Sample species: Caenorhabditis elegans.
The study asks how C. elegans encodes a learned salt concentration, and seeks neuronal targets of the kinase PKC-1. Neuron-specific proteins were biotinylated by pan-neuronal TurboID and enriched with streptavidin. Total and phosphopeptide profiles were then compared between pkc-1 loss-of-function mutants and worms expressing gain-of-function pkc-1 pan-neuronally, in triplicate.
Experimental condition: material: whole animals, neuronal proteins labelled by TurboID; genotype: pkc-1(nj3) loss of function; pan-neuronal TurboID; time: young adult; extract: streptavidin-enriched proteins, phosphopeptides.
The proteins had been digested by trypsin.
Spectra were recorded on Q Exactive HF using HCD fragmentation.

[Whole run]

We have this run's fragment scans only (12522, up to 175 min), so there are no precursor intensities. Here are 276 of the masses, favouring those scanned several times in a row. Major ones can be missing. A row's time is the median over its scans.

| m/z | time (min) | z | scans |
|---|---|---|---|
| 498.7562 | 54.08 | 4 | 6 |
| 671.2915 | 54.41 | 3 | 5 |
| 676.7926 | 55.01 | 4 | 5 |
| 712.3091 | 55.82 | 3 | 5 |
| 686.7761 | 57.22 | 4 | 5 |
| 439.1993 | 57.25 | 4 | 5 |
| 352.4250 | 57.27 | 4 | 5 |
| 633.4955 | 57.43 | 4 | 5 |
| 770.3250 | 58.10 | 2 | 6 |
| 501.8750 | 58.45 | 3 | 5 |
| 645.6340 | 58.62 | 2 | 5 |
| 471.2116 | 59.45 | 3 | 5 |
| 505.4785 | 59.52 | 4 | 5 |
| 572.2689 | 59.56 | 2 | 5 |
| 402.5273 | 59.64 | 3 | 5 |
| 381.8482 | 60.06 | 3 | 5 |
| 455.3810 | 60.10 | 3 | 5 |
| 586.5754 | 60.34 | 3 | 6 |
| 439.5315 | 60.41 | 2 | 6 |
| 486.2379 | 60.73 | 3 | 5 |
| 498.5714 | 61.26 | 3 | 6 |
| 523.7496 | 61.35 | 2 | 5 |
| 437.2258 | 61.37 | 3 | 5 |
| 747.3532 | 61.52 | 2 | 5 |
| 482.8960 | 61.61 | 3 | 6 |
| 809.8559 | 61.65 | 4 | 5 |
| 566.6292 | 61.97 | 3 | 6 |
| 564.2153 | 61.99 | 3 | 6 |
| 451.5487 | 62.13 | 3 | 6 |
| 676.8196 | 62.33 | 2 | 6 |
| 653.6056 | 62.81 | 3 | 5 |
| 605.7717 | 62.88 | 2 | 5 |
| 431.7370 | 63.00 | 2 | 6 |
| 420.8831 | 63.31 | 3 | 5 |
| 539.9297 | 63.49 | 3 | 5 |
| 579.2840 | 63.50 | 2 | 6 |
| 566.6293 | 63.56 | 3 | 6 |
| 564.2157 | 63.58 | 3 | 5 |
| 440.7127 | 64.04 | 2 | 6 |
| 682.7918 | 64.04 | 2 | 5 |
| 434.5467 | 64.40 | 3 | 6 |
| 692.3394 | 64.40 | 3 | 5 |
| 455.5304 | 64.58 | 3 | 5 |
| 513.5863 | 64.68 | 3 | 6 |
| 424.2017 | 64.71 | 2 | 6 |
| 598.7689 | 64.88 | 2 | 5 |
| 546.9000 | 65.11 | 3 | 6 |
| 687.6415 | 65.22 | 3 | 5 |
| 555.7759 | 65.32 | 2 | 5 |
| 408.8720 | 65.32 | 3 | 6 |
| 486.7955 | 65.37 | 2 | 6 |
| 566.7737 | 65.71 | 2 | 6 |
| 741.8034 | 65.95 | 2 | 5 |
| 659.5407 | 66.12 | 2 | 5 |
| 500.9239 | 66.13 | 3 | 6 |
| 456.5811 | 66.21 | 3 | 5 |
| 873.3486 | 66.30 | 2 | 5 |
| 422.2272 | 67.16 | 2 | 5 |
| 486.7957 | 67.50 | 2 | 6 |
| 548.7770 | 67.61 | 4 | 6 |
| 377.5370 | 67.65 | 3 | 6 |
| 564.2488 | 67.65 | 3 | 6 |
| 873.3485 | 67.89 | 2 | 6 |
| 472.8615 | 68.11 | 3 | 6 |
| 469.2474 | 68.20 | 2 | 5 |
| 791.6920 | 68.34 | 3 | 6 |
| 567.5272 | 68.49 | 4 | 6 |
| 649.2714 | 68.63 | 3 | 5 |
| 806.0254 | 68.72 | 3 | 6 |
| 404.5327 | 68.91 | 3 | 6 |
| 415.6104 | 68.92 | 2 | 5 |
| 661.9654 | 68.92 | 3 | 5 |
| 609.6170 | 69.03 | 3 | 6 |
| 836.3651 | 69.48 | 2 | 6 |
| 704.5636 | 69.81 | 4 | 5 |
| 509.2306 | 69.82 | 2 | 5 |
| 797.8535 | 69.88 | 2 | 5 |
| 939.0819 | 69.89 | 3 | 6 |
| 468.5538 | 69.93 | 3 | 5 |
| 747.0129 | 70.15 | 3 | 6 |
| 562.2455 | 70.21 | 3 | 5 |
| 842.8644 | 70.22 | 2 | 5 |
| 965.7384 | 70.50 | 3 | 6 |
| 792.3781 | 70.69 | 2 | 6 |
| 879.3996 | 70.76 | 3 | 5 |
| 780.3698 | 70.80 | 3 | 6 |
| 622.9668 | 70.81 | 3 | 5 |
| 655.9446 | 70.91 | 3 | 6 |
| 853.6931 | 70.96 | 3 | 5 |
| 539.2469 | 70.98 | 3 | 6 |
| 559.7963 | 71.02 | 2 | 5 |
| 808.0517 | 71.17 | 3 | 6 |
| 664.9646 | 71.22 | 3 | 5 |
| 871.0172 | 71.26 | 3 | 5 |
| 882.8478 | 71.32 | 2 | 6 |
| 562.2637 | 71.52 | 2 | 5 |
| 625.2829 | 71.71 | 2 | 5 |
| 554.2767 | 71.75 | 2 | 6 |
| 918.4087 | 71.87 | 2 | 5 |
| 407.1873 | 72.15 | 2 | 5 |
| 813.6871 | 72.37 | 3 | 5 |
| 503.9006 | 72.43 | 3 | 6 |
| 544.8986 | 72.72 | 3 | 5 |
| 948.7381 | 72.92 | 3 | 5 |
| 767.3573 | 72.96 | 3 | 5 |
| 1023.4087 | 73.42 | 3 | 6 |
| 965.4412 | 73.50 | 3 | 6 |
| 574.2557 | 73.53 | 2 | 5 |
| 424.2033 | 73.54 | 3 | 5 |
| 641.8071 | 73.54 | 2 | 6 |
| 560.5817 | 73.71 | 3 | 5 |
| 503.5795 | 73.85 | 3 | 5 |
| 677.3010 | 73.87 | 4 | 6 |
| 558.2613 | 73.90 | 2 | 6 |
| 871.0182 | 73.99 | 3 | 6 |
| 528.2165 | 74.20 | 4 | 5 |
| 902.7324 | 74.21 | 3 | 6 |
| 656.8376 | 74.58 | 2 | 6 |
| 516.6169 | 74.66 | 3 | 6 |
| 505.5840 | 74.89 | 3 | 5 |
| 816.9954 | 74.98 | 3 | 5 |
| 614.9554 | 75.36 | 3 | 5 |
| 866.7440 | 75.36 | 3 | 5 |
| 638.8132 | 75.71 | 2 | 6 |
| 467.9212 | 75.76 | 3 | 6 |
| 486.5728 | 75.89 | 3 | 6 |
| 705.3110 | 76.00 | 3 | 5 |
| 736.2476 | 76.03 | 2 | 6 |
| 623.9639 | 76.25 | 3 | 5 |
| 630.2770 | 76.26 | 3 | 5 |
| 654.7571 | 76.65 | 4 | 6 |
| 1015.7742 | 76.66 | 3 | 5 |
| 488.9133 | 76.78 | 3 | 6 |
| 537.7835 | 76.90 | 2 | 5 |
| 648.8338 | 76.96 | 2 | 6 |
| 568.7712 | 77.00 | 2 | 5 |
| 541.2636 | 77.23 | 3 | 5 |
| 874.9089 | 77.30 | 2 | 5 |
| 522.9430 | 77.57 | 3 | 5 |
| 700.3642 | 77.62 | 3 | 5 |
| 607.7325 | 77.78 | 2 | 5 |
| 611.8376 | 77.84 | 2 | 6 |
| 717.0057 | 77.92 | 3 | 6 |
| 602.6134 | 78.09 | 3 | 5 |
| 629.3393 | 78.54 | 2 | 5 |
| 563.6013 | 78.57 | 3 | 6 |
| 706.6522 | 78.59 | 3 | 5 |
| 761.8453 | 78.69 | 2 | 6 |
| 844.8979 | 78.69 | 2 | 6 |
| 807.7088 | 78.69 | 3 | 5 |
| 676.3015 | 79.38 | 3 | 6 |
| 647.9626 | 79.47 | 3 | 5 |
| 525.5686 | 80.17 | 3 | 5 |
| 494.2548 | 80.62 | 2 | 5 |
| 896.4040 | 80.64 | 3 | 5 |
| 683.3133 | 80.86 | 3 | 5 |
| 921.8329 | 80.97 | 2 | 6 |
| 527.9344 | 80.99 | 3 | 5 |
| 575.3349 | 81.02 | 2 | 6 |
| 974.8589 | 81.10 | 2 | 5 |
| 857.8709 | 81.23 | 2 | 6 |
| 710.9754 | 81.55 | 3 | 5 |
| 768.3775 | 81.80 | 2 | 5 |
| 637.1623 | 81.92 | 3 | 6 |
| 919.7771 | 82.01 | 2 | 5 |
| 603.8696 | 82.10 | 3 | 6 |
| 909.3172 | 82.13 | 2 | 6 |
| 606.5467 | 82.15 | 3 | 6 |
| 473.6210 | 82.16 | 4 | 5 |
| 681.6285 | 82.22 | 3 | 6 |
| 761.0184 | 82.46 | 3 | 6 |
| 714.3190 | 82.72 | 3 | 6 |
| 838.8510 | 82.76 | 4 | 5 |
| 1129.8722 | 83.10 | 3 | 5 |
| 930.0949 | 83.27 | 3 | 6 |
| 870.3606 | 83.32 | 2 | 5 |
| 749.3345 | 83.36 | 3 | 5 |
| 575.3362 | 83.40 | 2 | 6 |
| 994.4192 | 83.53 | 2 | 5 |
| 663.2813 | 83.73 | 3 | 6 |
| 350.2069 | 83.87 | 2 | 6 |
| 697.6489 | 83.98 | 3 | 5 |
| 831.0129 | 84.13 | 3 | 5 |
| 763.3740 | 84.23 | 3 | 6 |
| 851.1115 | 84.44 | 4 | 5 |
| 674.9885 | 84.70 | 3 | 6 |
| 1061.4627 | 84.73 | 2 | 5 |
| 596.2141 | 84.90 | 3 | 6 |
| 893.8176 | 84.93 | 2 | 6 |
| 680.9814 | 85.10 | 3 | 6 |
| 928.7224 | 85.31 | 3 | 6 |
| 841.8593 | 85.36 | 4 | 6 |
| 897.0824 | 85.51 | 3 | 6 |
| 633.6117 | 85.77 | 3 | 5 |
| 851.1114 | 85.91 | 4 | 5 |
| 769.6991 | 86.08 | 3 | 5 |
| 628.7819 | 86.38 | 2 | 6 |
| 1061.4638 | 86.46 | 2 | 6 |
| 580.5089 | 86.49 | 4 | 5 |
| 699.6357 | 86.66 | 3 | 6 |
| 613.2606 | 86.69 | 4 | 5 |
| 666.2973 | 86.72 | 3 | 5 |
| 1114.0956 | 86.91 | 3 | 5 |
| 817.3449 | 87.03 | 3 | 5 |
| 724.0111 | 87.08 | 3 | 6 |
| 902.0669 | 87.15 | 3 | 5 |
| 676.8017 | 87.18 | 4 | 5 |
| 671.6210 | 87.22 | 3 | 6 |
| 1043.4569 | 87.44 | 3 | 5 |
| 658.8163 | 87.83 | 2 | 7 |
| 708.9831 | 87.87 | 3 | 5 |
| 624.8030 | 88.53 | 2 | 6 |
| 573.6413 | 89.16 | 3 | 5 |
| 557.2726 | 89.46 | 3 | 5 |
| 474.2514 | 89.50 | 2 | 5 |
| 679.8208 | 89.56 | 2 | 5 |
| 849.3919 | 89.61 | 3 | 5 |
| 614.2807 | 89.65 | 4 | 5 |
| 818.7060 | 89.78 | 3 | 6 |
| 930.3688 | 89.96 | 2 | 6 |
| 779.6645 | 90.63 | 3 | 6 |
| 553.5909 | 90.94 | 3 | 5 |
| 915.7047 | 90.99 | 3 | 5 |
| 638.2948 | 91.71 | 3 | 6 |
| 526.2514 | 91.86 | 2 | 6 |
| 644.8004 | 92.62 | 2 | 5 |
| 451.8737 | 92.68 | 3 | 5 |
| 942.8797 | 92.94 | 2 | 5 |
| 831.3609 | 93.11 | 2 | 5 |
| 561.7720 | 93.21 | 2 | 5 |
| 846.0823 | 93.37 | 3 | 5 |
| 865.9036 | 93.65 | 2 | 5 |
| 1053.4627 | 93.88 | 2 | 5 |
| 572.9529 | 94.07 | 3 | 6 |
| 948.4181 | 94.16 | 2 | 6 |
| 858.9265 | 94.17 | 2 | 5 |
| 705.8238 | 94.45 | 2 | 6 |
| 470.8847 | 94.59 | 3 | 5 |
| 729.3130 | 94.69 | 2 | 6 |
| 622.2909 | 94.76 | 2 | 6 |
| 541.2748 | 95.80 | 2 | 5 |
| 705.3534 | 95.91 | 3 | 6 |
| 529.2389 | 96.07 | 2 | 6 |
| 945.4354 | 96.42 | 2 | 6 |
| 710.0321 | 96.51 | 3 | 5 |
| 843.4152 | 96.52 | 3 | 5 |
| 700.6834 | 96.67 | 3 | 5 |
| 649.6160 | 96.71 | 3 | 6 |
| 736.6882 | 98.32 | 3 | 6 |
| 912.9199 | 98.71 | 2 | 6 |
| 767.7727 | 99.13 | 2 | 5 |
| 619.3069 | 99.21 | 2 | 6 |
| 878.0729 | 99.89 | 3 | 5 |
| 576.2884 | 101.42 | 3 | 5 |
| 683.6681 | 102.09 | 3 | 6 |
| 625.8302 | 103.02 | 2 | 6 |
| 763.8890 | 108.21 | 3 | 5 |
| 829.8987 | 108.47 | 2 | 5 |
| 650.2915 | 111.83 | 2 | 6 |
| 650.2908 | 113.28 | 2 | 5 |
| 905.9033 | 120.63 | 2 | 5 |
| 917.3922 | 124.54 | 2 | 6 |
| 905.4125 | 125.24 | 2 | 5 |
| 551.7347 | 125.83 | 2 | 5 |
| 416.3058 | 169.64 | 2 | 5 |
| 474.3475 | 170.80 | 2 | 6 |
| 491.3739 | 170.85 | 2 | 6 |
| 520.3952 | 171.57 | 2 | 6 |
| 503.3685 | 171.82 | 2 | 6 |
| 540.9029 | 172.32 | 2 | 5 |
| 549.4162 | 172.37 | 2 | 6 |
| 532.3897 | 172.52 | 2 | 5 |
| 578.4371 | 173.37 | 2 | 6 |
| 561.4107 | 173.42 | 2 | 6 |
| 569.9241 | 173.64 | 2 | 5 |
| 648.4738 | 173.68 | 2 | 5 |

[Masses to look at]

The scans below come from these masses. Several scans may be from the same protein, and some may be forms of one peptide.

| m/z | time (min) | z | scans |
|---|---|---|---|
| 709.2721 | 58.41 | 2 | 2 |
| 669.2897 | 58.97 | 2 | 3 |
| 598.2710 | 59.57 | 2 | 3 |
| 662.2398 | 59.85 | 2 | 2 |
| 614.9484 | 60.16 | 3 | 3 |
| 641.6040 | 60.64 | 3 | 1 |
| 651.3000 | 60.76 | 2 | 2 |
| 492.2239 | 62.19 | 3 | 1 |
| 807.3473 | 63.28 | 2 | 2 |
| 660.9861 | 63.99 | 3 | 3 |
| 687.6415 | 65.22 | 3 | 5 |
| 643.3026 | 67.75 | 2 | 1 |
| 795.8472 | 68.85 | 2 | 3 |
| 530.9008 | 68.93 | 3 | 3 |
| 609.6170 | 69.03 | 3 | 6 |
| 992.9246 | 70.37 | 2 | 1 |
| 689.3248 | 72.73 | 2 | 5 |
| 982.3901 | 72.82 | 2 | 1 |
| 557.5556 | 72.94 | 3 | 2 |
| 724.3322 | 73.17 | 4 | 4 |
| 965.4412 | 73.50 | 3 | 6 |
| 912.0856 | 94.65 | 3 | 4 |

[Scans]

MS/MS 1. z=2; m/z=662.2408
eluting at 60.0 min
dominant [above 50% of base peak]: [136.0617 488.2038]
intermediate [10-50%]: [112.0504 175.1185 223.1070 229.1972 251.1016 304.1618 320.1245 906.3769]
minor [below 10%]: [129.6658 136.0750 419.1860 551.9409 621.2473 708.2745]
Interpreted peaks: 175.1185: y1, 304.1618: y2, 419.1860: y3, 621.2473: y5, 708.2745: y6, 906.3769: y8, 251.1016: b2, 488.2038: y9-H3PO4^2, 320.1245: b3-H3PO4, 223.1070: a2, 136.0750: imm. Y
Candidate: SYS(ph)PTSSDDER, 99%

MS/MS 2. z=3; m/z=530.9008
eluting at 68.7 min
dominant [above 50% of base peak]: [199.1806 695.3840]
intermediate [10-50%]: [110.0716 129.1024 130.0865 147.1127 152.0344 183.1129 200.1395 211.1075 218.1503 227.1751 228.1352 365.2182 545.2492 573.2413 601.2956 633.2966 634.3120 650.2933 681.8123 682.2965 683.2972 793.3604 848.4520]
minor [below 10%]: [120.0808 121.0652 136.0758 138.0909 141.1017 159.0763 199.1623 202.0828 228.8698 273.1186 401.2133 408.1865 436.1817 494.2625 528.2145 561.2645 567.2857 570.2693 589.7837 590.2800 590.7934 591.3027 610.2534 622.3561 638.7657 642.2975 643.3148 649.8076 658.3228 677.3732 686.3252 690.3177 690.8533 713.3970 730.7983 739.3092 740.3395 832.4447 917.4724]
Interpreted peaks: 147.1127: y1, 218.1503: y2, 365.2182: y3, 183.1129: y3^2, 494.2625: y4, 622.3561: y5, 848.4520: y7, 610.2534: y10^2, 638.7657: y11^2, 739.3092: y13^2, 228.1352: b2, 129.1024: y1-H2O, 130.0865: y1-NH3, 917.4724: y8-H3PO4, 561.2645: y10-H3PO4^2, 589.7837: y11-H3PO4^2, 633.2966: y12-H3PO4^2, 690.3177: y13-H3PO4^2, 730.7983: y13-NH3^2, 211.1075: b2-NH3, 200.1395: a2, 202.0828: int SGG, 120.0808: imm. F, 590.2800: y11-H3PO4^2 isotope
Candidate: INSGGM(ox)S(ph)PEKEFAK, 99%

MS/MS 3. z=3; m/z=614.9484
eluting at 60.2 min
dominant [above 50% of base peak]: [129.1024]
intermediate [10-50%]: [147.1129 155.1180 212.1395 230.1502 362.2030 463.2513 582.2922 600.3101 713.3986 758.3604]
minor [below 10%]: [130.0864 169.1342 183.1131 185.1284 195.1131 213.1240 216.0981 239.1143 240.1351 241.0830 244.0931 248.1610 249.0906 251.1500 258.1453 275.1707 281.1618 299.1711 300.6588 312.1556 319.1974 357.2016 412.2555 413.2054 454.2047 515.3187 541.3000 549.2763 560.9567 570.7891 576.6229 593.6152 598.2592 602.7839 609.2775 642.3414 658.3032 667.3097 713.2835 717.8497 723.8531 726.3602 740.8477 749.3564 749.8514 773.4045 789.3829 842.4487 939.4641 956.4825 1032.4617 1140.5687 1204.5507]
Interpreted peaks: 147.1129: y1, 275.1707: y2, 362.2030: y3, 463.2513: y4, 600.3101: y5, 300.6588: y5^2, 713.3986: y6, 357.2016: y6^2, 842.4487: y7, 956.4825: y8, 1204.5507: y10, 602.7839: y10^2, 667.3097: y11^2, 723.8531: y12^2, 230.1502: b2, 129.1024: y1-H2O, 130.0864: y1-NH3, 258.1453: y2-NH3, 413.2054: y7-NH3^2, 939.4641: y8-NH3, 1140.5687: y10-CH4SO, 570.7891: y10-CH4SO^2, 658.3032: y11-H2O^2, 758.3604: y13-H3PO4^2, 212.1395: b2-H2O, 213.1240: b2-NH3, 299.1711: b3-H3PO4, 412.2555: b4-H3PO4, 541.3000: b5-H3PO4, 642.3414: b6-H3PO4, 789.3829: b7-H3PO4, 1032.4617: b9-H3PO4, 582.2922: p-H3PO4^3, 593.6152: p-CH4SO^3, 609.2775: p-NH3^3, 216.0981: int SQ, 239.1143: int HT, 244.0931: int NE, 249.0906: int TM(ox), 251.1500: int IH, 454.2047: int HTSQ
Candidate: TKS(ph)IETM(ox)NEIHTSQK, 98%

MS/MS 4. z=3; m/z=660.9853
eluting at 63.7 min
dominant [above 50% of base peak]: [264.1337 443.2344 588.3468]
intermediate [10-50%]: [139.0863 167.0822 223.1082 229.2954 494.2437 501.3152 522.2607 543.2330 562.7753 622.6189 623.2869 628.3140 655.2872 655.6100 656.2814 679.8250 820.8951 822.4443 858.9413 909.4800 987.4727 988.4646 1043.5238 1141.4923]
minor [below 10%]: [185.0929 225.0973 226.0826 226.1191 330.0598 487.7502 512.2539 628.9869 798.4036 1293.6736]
Interpreted peaks: 501.3152: y4, 588.3468: y5, 822.4443: y7, 909.4800: y8, 167.0822: b2-H3PO4, 264.1337: b3-H3PO4, 487.7502: b10-H3PO4^2, 1141.4923: b11-H2O, 185.0929: int PS
Candidate: S(ph)PPPKTPSEASYASTRPK, 80%; alternatively SPPPKT(ph)PSEASYASTRPK, 5%

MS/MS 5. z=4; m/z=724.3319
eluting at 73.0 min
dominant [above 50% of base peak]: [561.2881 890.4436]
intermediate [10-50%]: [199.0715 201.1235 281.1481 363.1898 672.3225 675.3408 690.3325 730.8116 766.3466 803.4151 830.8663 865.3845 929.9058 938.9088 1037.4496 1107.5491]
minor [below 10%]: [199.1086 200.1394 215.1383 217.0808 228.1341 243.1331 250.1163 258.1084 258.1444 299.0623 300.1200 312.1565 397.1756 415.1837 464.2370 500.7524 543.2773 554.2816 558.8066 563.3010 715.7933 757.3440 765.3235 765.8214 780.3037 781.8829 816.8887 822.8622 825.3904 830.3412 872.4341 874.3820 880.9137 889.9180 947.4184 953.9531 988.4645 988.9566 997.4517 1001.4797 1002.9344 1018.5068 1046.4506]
Interpreted peaks: 363.1898: y3, 464.2370: y4, 561.2881: y5, 281.1481: y5^2, 690.3325: y6, 803.4151: y7, 890.4436: y8, 1018.5068: y9, 201.1235: b2, 766.3466: b13^2, 830.8663: b14^2, 874.3820: b15^2, 938.9088: b16^2, 1002.9344: b17^2, 1046.4506: b18^2, 258.1444: y2-H2O, 543.2773: y5-H2O, 672.3225: y6-H2O, 872.4341: y8-H2O, 1001.4797: y9-NH3, 500.7524: y9-H2O^2, 1107.5491: b10-H3PO4, 554.2816: b10-H3PO4^2, 757.3440: b13-H2O^2, 781.8829: b14-H3PO4^2, 825.3904: b15-H3PO4^2, 865.3845: b15-H2O^2, 889.9180: b16-H3PO4^2, 929.9058: b16-H2O^2, 953.9531: b17-H3PO4^2, 997.4517: b18-H3PO4^2, 1037.4496: b18-H2O^2, 199.0715: int ES-H2O, 199.1086: int PT, 215.1383: int LE-CO, 217.0808: int ES, 243.1331: int LE, 258.1084: int QE, 415.1837: int EPTS
Candidate: SIVSTEHRQS(ph)PTQESEQSLEPTSEK, 55%; alternatively SIVS(ph)TEHRQSPTQESEQSLEPTSEK, 30%; alternatively SIVST(ph)EHRQSPTQESEQSLEPTSEK, 15%

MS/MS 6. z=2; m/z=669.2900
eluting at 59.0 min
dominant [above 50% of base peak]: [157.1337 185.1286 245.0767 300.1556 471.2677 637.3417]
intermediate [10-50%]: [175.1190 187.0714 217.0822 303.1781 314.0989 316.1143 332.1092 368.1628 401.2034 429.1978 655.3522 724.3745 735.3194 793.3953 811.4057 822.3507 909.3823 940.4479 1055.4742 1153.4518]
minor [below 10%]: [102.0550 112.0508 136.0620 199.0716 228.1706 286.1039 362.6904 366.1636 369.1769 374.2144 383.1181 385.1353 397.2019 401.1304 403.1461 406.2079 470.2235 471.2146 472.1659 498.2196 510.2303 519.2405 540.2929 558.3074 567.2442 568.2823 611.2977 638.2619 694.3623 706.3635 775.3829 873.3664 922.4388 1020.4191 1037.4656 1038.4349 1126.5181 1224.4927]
Interpreted peaks: 175.1190: y1, 303.1781: y2, 374.2144: y3, 471.2677: y4, 638.2619: y5, 735.3194: y6, 368.1628: y6^2, 822.3507: y7, 909.3823: y8, 1038.4349: y9, 1153.4518: y10, 1224.4927: y11, 185.1286: b2, 300.1556: b3, 429.1978: b4, 540.2929: y5-H3PO4, 637.3417: y6-H3PO4, 724.3745: y7-H3PO4, 362.6904: y7-H3PO4^2, 811.4057: y8-H3PO4, 406.2079: y8-H3PO4^2, 940.4479: y9-H3PO4, 1020.4191: y9-H2O, 1055.4742: y10-H3PO4, 1126.5181: y11-H3PO4, 498.2196: b5-H2O, 157.1337: a2, 401.2034: a4, 187.0714: int AD, 199.0716: int ES-H2O, 217.0822: int ES, 245.0767: int DE, 314.0989: int DES-H2O, 316.1143: int ADE, 332.1092: int DES, 403.1461: int ADES, 102.0550: imm. E
Candidate: LADESSPS(ph)PAQR, 98%

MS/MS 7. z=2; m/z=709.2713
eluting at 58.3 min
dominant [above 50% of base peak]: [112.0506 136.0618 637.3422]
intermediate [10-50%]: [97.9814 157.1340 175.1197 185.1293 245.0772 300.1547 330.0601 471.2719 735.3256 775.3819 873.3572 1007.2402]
Against scan 6, this peptide measures about 79.96 Da heavier. Shared peaks include that scan's b2, b3, y1, y4 and y6.
Interpreted peaks: 175.1197: y1, 471.2719: y4, 735.3256: y6, 185.1293: b2, 300.1547: b3, 637.3422: y6-H3PO4, 157.1340: a2, 245.0772: int DE
Candidate: LADESS(ph)PS(ph)PAQR, 70%; alternatively LADES(ph)SPS(ph)PAQR, 15%

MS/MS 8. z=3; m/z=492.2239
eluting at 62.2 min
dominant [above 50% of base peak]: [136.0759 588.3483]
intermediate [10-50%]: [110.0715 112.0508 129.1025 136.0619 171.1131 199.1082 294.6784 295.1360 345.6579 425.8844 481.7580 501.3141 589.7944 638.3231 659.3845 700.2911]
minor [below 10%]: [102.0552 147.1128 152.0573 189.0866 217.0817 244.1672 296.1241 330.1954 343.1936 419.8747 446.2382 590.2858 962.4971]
Interpreted peaks: 147.1128: y1, 244.1672: y2, 501.3141: y4, 588.3483: y5, 294.6784: y5^2, 659.3845: y6, 330.1954: y6^2, 199.1082: b2, 129.1025: y1-H2O, 446.2382: y8-H3PO4^2, 962.4971: y9-H3PO4, 481.7580: y9-H3PO4^2, 589.7944: y11-H3PO4^2, 638.3231: y12-H3PO4^2, 171.1131: a2, 189.0866: int ST, 217.0817: int SE, 102.0552: imm. E, 136.0759: imm. Y
Candidate: TPSEAS(ph)YASTRPK, 99%

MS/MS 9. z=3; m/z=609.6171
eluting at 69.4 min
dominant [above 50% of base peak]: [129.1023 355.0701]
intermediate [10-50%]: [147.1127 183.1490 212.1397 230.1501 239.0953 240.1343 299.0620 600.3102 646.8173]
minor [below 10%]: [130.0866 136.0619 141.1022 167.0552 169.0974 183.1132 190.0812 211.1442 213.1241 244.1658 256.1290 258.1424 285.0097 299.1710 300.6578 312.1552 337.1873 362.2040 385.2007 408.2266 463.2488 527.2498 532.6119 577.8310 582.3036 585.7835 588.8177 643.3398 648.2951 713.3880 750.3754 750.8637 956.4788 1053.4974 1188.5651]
Against scan 3, the neutral mass is about 15.99 Da lighter. Recurring here: scan 3's b2, y1, y3, y4, y5, y5^2, y6 and y8. Shifted by that mass: that scan's y10 to 1188.5651.
Interpreted peaks: 147.1127: y1, 362.2040: y3, 463.2488: y4, 600.3102: y5, 300.6578: y5^2, 713.3880: y6, 956.4788: y8, 1188.5651: y10, 230.1501: b2, 129.1023: y1-H2O, 130.0866: y1-NH3, 258.1424: y2-NH3, 582.3036: y5-H2O, 585.7835: y10-H2O^2, 212.1397: b2-H2O, 213.1241: b2-NH3, 299.1710: b3-H3PO4
Candidate: TKS(ph)IETMNEIHTSQK, 55%; alternatively TKSIET(ph)MNEIHTSQK, 35%; alternatively T(ph)KSIETMNEIHTSQK, 5%

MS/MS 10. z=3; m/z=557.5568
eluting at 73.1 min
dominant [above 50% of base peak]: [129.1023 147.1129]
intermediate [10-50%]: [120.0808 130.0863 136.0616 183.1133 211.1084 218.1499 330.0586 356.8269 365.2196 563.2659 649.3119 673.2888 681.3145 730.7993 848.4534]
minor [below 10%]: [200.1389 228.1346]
Compared with scan 2, the neutral mass is about 79.97 Da heavier. Recurring here: scan 2's b2, y1, y2, y3, y3^2 and y7.
Interpreted peaks: 147.1129: y1, 218.1499: y2, 365.2196: y3, 183.1133: y3^2, 848.4534: y7, 228.1346: b2, 129.1023: y1-H2O, 130.0863: y1-NH3, 211.1084: b2-NH3, 200.1389: a2, 120.0808: imm. F
Candidate: INS(ph)GGM(ox)S(ph)PEKEFAK, 90%

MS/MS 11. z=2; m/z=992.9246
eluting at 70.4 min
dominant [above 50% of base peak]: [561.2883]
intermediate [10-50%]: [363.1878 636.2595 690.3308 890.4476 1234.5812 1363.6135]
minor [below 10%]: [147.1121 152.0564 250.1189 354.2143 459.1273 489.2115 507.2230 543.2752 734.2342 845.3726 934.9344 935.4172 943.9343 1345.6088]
Interpreted peaks: 147.1121: y1, 363.1878: y3, 561.2883: y5, 690.3308: y6, 890.4476: y8, 1234.5812: y11, 1363.6135: y12, 543.2752: y5-H2O, 1345.6088: y12-H2O, 734.2342: b6-NH3, 943.9343: p-H3PO4^2
Candidate: QS(ph)PTQESEQSLEPTSEK, 80%; alternatively QSPT(ph)QESEQSLEPTSEK, 10%

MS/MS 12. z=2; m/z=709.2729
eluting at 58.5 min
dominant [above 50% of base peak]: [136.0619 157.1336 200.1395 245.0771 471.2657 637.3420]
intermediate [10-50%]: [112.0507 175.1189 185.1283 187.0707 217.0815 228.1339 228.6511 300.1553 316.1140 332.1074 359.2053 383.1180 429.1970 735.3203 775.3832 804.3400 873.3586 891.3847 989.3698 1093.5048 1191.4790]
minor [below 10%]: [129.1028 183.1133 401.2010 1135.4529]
Relative to scan 6, the neutral mass is about 79.97 Da heavier. Recurring here: scan 6's b2, b3, b4, y1, y4 and y6.
Interpreted peaks: 175.1189: y1, 471.2657: y4, 735.3203: y6, 185.1283: b2, 300.1553: b3, 429.1970: b4, 637.3420: y6-H3PO4, 804.3400: y7-H3PO4, 157.1336: a2, 401.2010: a4, 187.0707: int AD, 217.0815: int ES, 245.0771: int DE, 316.1140: int ADE, 332.1074: int DES
Candidate: LADESS(ph)PS(ph)PAQR, 98%

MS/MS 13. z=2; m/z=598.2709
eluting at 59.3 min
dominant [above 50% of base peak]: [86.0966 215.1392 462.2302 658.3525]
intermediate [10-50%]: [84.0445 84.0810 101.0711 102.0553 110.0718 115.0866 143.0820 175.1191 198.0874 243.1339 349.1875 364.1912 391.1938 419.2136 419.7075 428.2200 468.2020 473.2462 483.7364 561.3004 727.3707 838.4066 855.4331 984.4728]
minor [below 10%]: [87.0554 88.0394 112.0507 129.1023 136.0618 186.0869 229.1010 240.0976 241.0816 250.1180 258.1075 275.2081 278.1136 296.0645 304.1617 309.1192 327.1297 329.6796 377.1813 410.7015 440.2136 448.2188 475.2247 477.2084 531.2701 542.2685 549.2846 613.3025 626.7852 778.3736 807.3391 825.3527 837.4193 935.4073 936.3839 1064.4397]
Interpreted peaks: 175.1191: y1, 304.1617: y2, 391.1938: y3, 462.2302: y4, 561.3004: y5, 658.3525: y6, 329.6796: y6^2, 825.3527: y7, 477.2084: y8^2, 243.1339: b2, 727.3707: y7-H3PO4, 807.3391: y7-H2O, 364.1912: y7-H3PO4^2, 855.4331: y8-H3PO4, 935.4073: y8-H2O, 936.3839: y8-NH3, 428.2200: y8-H3PO4^2, 468.2020: y8-H2O^2, 984.4728: y9-H3PO4, 1064.4397: y9-H2O, 440.2136: b4-H3PO4, 215.1392: a2, 549.2846: p-H3PO4^2, 240.0976: int EQ-H2O, 258.1075: int EQ, 296.0645: int QS(ph), 84.0445: imm. E-H2O, 86.0966: imm. L/I, 101.0711: imm. Q, 102.0553: imm. E
Candidate: IEQS(ph)PVASER, 99%

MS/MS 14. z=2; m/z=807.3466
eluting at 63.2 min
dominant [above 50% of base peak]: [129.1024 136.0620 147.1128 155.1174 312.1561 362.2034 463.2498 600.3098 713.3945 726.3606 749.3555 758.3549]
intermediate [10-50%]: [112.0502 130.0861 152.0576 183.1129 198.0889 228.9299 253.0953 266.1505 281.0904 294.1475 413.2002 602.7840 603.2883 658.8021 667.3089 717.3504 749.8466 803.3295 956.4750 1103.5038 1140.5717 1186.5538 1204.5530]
Against scan 3, this peptide measures about 229.14 Da lighter. Shared peaks include that scan's y3, y4, y5, y6, y8, y10, y10^2 and y11^2.
Interpreted peaks: 147.1128: y1, 362.2034: y3, 463.2498: y4, 600.3098: y5, 713.3945: y6, 956.4750: y8, 1103.5038: y9, 1204.5530: y10, 602.7840: y10^2, 667.3089: y11^2, 281.0904: b2, 129.1024: y1-H2O, 130.0861: y1-NH3, 1140.5717: y10-CH4SO, 1186.5538: y10-H2O, 658.8021: y11-NH3^2, 183.1129: b2-H3PO4, 312.1561: b3-H3PO4, 413.2002: b4-H3PO4, 803.3295: b7-H3PO4, 253.0953: a2, 758.3549: p-H3PO4^2
Candidate: S(ph)IETM(ox)NEIHTSQK, 99%

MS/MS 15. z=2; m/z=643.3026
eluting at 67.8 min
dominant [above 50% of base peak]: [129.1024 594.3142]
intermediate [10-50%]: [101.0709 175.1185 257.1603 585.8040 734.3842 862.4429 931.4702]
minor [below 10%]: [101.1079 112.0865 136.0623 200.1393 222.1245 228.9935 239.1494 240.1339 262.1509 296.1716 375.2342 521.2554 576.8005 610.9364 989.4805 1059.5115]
Interpreted peaks: 175.1185: y1, 262.1509: y2, 375.2342: y3, 734.3842: y6, 862.4429: y7, 257.1603: b2, 931.4702: y8-H3PO4, 239.1494: b2-H2O, 240.1339: b2-NH3, 101.1079: a1, 594.3142: p-H3PO4^2, 101.0709: imm. Q, 112.0865: imm. R-NH3
Candidate: KQS(ph)QEMVLSR, 99%

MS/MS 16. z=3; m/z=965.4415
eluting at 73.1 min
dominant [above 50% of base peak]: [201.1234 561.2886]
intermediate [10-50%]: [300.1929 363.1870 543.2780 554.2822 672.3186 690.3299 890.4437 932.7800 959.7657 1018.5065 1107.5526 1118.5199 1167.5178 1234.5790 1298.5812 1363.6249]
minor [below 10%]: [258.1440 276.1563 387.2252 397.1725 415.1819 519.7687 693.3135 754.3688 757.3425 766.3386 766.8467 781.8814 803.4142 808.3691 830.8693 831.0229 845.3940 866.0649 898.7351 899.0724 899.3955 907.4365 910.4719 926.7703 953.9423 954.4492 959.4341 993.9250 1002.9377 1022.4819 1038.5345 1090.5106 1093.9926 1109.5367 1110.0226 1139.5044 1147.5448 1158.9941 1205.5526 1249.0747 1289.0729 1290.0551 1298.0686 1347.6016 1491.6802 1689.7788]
Interpreted peaks: 276.1563: y2, 363.1870: y3, 561.2886: y5, 690.3299: y6, 803.4142: y7, 890.4437: y8, 1018.5065: y9, 1147.5448: y10, 1234.5790: y11, 1363.6249: y12, 1491.6802: y13, 1689.7788: y15, 845.3940: y15^2, 1139.5044: y19^2, 1298.0686: y22^2, 1347.6016: y23^2, 898.7351: y23^3, 201.1234: b2, 300.1929: b3, 387.2252: b4, 754.3688: b7, 910.4719: b8, 1038.5345: b9, 519.7687: b9^2, 766.3386: b13^2, 830.8693: b14^2, 1002.9377: b17^2, 1167.5178: b20^2, 258.1440: y2-H2O, 543.2780: y5-H2O, 672.3186: y6-H2O, 1090.5106: y19-H3PO4^2, 1249.0747: y22-H3PO4^2, 1289.0729: y22-H2O^2, 1107.5526: b10-H3PO4, 554.2822: b10-H3PO4^2, 693.3135: b12-H2O^2, 757.3425: b13-H2O^2, 781.8814: b14-H3PO4^2, 953.9423: b17-H3PO4^2, 993.9250: b17-H2O^2, 1093.9926: b19-H2O^2, 1118.5199: b20-H3PO4^2, 1158.9941: b20-NH3^2, 932.7800: p-H3PO4^3, 959.4341: p-H2O^3, 959.7657: p-NH3^3, 415.1819: int EPTS, 766.8467: b13^2 isotope, 899.0724: y23^3 isotope, 954.4492: b17-H3PO4^2 isotope, 1298.5812: y22^2 isotope
Candidate: SIVSTEHRQS(ph)PTQESEQSLEPTSEK, 99%

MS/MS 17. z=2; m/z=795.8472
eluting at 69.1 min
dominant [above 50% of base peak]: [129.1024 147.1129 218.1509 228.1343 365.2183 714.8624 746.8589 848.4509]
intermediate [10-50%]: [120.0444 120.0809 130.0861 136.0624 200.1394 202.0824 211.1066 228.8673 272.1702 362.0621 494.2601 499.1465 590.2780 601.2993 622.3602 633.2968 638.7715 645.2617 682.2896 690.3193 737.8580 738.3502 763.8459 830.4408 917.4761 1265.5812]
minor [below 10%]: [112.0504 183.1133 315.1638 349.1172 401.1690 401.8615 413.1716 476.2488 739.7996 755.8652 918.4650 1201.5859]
The same neutral mass as scan 2, at another charge and at about the same time. The peaks in common include scan 2's b2, y1, y2, y3, y4, y5, y7 and y11^2.
Interpreted peaks: 147.1129: y1, 218.1509: y2, 365.2183: y3, 494.2601: y4, 622.3602: y5, 848.4509: y7, 638.7715: y11^2, 682.2896: y12^2, 228.1343: b2, 315.1638: b3, 129.1024: y1-H2O, 130.0861: y1-NH3, 476.2488: y4-H2O, 830.4408: y7-H2O, 917.4761: y8-H3PO4, 1265.5812: y12-H3PO4, 633.2968: y12-H3PO4^2, 690.3193: y13-H3PO4^2, 211.1066: b2-NH3, 645.2617: b7-H3PO4, 200.1394: a2, 746.8589: p-H3PO4^2, 763.8459: p-CH4SO^2, 202.0824: int NS, 349.1172: int SGGM(ox), 120.0809: imm. F
Candidate: INSGGM(ox)S(ph)PEKEFAK, 99%

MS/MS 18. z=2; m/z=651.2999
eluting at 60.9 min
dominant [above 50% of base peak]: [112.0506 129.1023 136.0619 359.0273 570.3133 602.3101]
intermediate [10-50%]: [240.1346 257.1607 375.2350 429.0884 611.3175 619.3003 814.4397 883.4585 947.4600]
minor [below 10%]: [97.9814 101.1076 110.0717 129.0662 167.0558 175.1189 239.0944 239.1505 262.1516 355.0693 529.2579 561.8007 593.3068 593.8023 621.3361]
Against scan 15, this peptide measures about 15.99 Da heavier. The peaks in common include scan 15's b2, y1, y2 and y3.
Interpreted peaks: 175.1189: y1, 262.1516: y2, 375.2350: y3, 621.3361: y5, 257.1607: b2, 814.4397: y7-CH4SO, 947.4600: y8-H3PO4, 239.1505: b2-H2O, 240.1346: b2-NH3, 101.1076: a1, 602.3101: p-H3PO4^2, 619.3003: p-CH4SO^2
Candidate: KQS(ph)QEM(ox)VLSR, 99%

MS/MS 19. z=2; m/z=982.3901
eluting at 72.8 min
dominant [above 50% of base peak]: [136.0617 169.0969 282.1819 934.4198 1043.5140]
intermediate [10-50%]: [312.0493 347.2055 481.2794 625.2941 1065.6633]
Interpreted peaks: 347.2055: y3, 625.2941: y5, 169.0969: b2, 282.1819: b3, 481.2794: b5
Candidate: APIAQAEC(cam)S(ph)DTDYDTAR, 60%; alternatively APIAQAEC(cam)SDT(ph)DYDTAR, 25%

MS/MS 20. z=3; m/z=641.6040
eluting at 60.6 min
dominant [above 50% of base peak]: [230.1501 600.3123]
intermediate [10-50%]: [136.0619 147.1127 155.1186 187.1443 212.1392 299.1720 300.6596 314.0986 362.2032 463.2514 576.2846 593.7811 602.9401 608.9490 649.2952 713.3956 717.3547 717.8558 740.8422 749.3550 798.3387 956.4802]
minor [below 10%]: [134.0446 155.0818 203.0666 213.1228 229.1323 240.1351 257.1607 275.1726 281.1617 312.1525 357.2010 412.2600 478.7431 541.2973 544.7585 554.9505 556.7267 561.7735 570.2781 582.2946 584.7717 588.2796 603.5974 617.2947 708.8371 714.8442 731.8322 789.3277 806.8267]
Compared with scan 3, the neutral mass is about 79.97 Da heavier. Recurring here: scan 3's y2, y3, y4, y5, y5^2, y6, y6^2 and y8.
Interpreted peaks: 147.1127: y1, 275.1726: y2, 362.2032: y3, 463.2514: y4, 600.3123: y5, 300.6596: y5^2, 713.3956: y6, 357.2010: y6^2, 956.4802: y8, 478.7431: y8^2, 230.1501: b2, 257.1607: y2-H2O, 582.2946: y5-H2O, 593.7811: y10-H3PO4^2, 714.8442: y12-H3PO4^2, 798.3387: y13-H3PO4^2, 212.1392: b2-H2O, 213.1228: b2-NH3, 299.1720: b3-H3PO4, 412.2600: b4-H3PO4, 541.2973: b5-H3PO4, 608.9490: p-H3PO4^3
Candidate: TKS(ph)IET(ph)M(ox)NEIHTSQK, 98%

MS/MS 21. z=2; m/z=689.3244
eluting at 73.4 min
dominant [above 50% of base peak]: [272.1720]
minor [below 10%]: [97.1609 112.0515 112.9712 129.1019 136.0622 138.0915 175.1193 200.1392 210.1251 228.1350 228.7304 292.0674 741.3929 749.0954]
Interpreted peaks: 175.1193: y1, 272.1720: y2, 741.3929: y7, 228.1350: b2, 210.1251: b2-H2O, 200.1392: a2
Candidate: QVLES(ph)PVASDPR, 90%

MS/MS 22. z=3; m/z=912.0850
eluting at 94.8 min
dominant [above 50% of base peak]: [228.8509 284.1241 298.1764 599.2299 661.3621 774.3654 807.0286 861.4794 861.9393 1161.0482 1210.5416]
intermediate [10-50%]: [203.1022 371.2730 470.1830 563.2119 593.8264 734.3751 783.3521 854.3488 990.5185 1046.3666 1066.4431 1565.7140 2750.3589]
Interpreted peaks: 661.3621: y6, 861.4794: y8, 990.5185: y9, 593.8264: y11^2, 1565.7140: y14, 783.3521: y14^2, 807.0286: y23^3, 203.1022: b2, 734.3751: y14-H3PO4^2, 774.3654: y14-H2O^2, 861.9393: y17-H3PO4^2, 1161.0482: y23-H3PO4^2, 298.1764: b3-H2O, 284.1241: int PGE, 599.2299: int PGEGEE
Candidate: TTLPGEGEEPSAPDS(ph)PVESLGSVKDR, 90%

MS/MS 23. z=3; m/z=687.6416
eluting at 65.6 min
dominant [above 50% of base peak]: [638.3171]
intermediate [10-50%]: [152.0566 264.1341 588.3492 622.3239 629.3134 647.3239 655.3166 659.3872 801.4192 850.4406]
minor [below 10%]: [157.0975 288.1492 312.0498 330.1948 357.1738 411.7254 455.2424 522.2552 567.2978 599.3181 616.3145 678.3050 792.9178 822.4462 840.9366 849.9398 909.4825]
Compared with scan 8, the neutral mass is about 586.25 Da heavier. Recurring here: that scan's y5, y6 and y6^2.
Interpreted peaks: 588.3492: y5, 659.3872: y6, 330.1948: y6^2, 822.4462: y7, 411.7254: y7^2, 909.4825: y8, 455.2424: y8^2, 647.3239: y12^2, 638.3171: y12-H2O^2, 801.4192: y15-H3PO4^2, 849.9398: y16-H3PO4^2, 264.1341: b3-H3PO4, 850.4406: y16-H3PO4^2 isotope
Candidate: S(ph)PPPKT(ph)PSEASYASTRPK, 60%; alternatively S(ph)PPPKTPS(ph)EASYASTRPK, 30%

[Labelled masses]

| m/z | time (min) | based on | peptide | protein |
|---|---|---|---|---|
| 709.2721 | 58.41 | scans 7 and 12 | LADESS(ph)PS(ph)PAQR | unc-44 |
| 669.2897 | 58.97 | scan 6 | LADESSPS(ph)PAQR | unc-44 |
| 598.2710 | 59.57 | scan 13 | IEQS(ph)PVASER | unc-44 |
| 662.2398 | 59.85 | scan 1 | SYS(ph)PTSSDDER | unc-44 |
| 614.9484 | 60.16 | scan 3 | TKS(ph)IETM(ox)NEIHTSQK | C14F11.4 |
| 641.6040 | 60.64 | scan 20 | TKS(ph)IET(ph)M(ox)NEIHTSQK | C14F11.4 |
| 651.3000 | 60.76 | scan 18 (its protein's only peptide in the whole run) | KQS(ph)QEM(ox)VLSR | C35A11.4 (rests on one peptide) |
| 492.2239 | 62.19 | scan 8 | TPSEAS(ph)YASTRPK | C14F11.4 |
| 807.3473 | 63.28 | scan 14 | S(ph)IETM(ox)NEIHTSQK | C14F11.4 |
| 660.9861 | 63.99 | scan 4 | S(ph)PPPKTPSEASYASTRPK (site uncertain) | C14F11.4 |
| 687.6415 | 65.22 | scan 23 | S(ph)PPPKT(ph)PSEASYASTRPK (site uncertain) | C14F11.4 |
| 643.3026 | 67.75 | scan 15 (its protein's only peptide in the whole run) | KQS(ph)QEMVLSR | C35A11.4 (rests on one peptide) |
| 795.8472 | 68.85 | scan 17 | INSGGM(ox)S(ph)PEKEFAK | unc-44 |
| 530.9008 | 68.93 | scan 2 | INSGGM(ox)S(ph)PEKEFAK | unc-44 |
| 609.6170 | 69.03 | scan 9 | TKS(ph)IETMNEIHTSQK (site uncertain) | C14F11.4 |
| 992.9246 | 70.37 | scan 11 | QS(ph)PTQESEQSLEPTSEK (site uncertain) | unc-44 |
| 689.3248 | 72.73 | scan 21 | QVLES(ph)PVASDPR | unc-44 |
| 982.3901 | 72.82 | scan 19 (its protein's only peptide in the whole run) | APIAQAEC(cam)S(ph)DTDYDTAR (site uncertain) | mapk-15 (rests on one peptide) |
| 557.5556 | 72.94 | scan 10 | INS(ph)GGM(ox)S(ph)PEKEFAK | unc-44 |
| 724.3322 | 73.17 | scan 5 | SIVSTEHRQS(ph)PTQESEQSLEPTSEK (site uncertain) | unc-44 |
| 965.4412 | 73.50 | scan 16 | SIVSTEHRQS(ph)PTQESEQSLEPTSEK | unc-44 |
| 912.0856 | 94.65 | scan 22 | TTLPGEGEEPSAPDS(ph)PVESLGSVKDR | unc-44 |

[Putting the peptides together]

- Scans 1, 2, 5, 6, 7, 10, 11, 12, 13, 16, 17, 21 and 22: 8 peptides of AO13 ankyrin (unc-44, Q17343). These scans cover residues 900-913, 1732-1743, 1859-1884, 2086-2096, 2457-2491 and 2952-2963 of its 6994 residues.
- Scans 3, 4, 8, 9, 14, 20 and 23: 4 peptides of AIP3 domain-containing protein (C14F11.4, B3WFT8). These scans cover residues 266-283 and 333-347 of its 384 residues.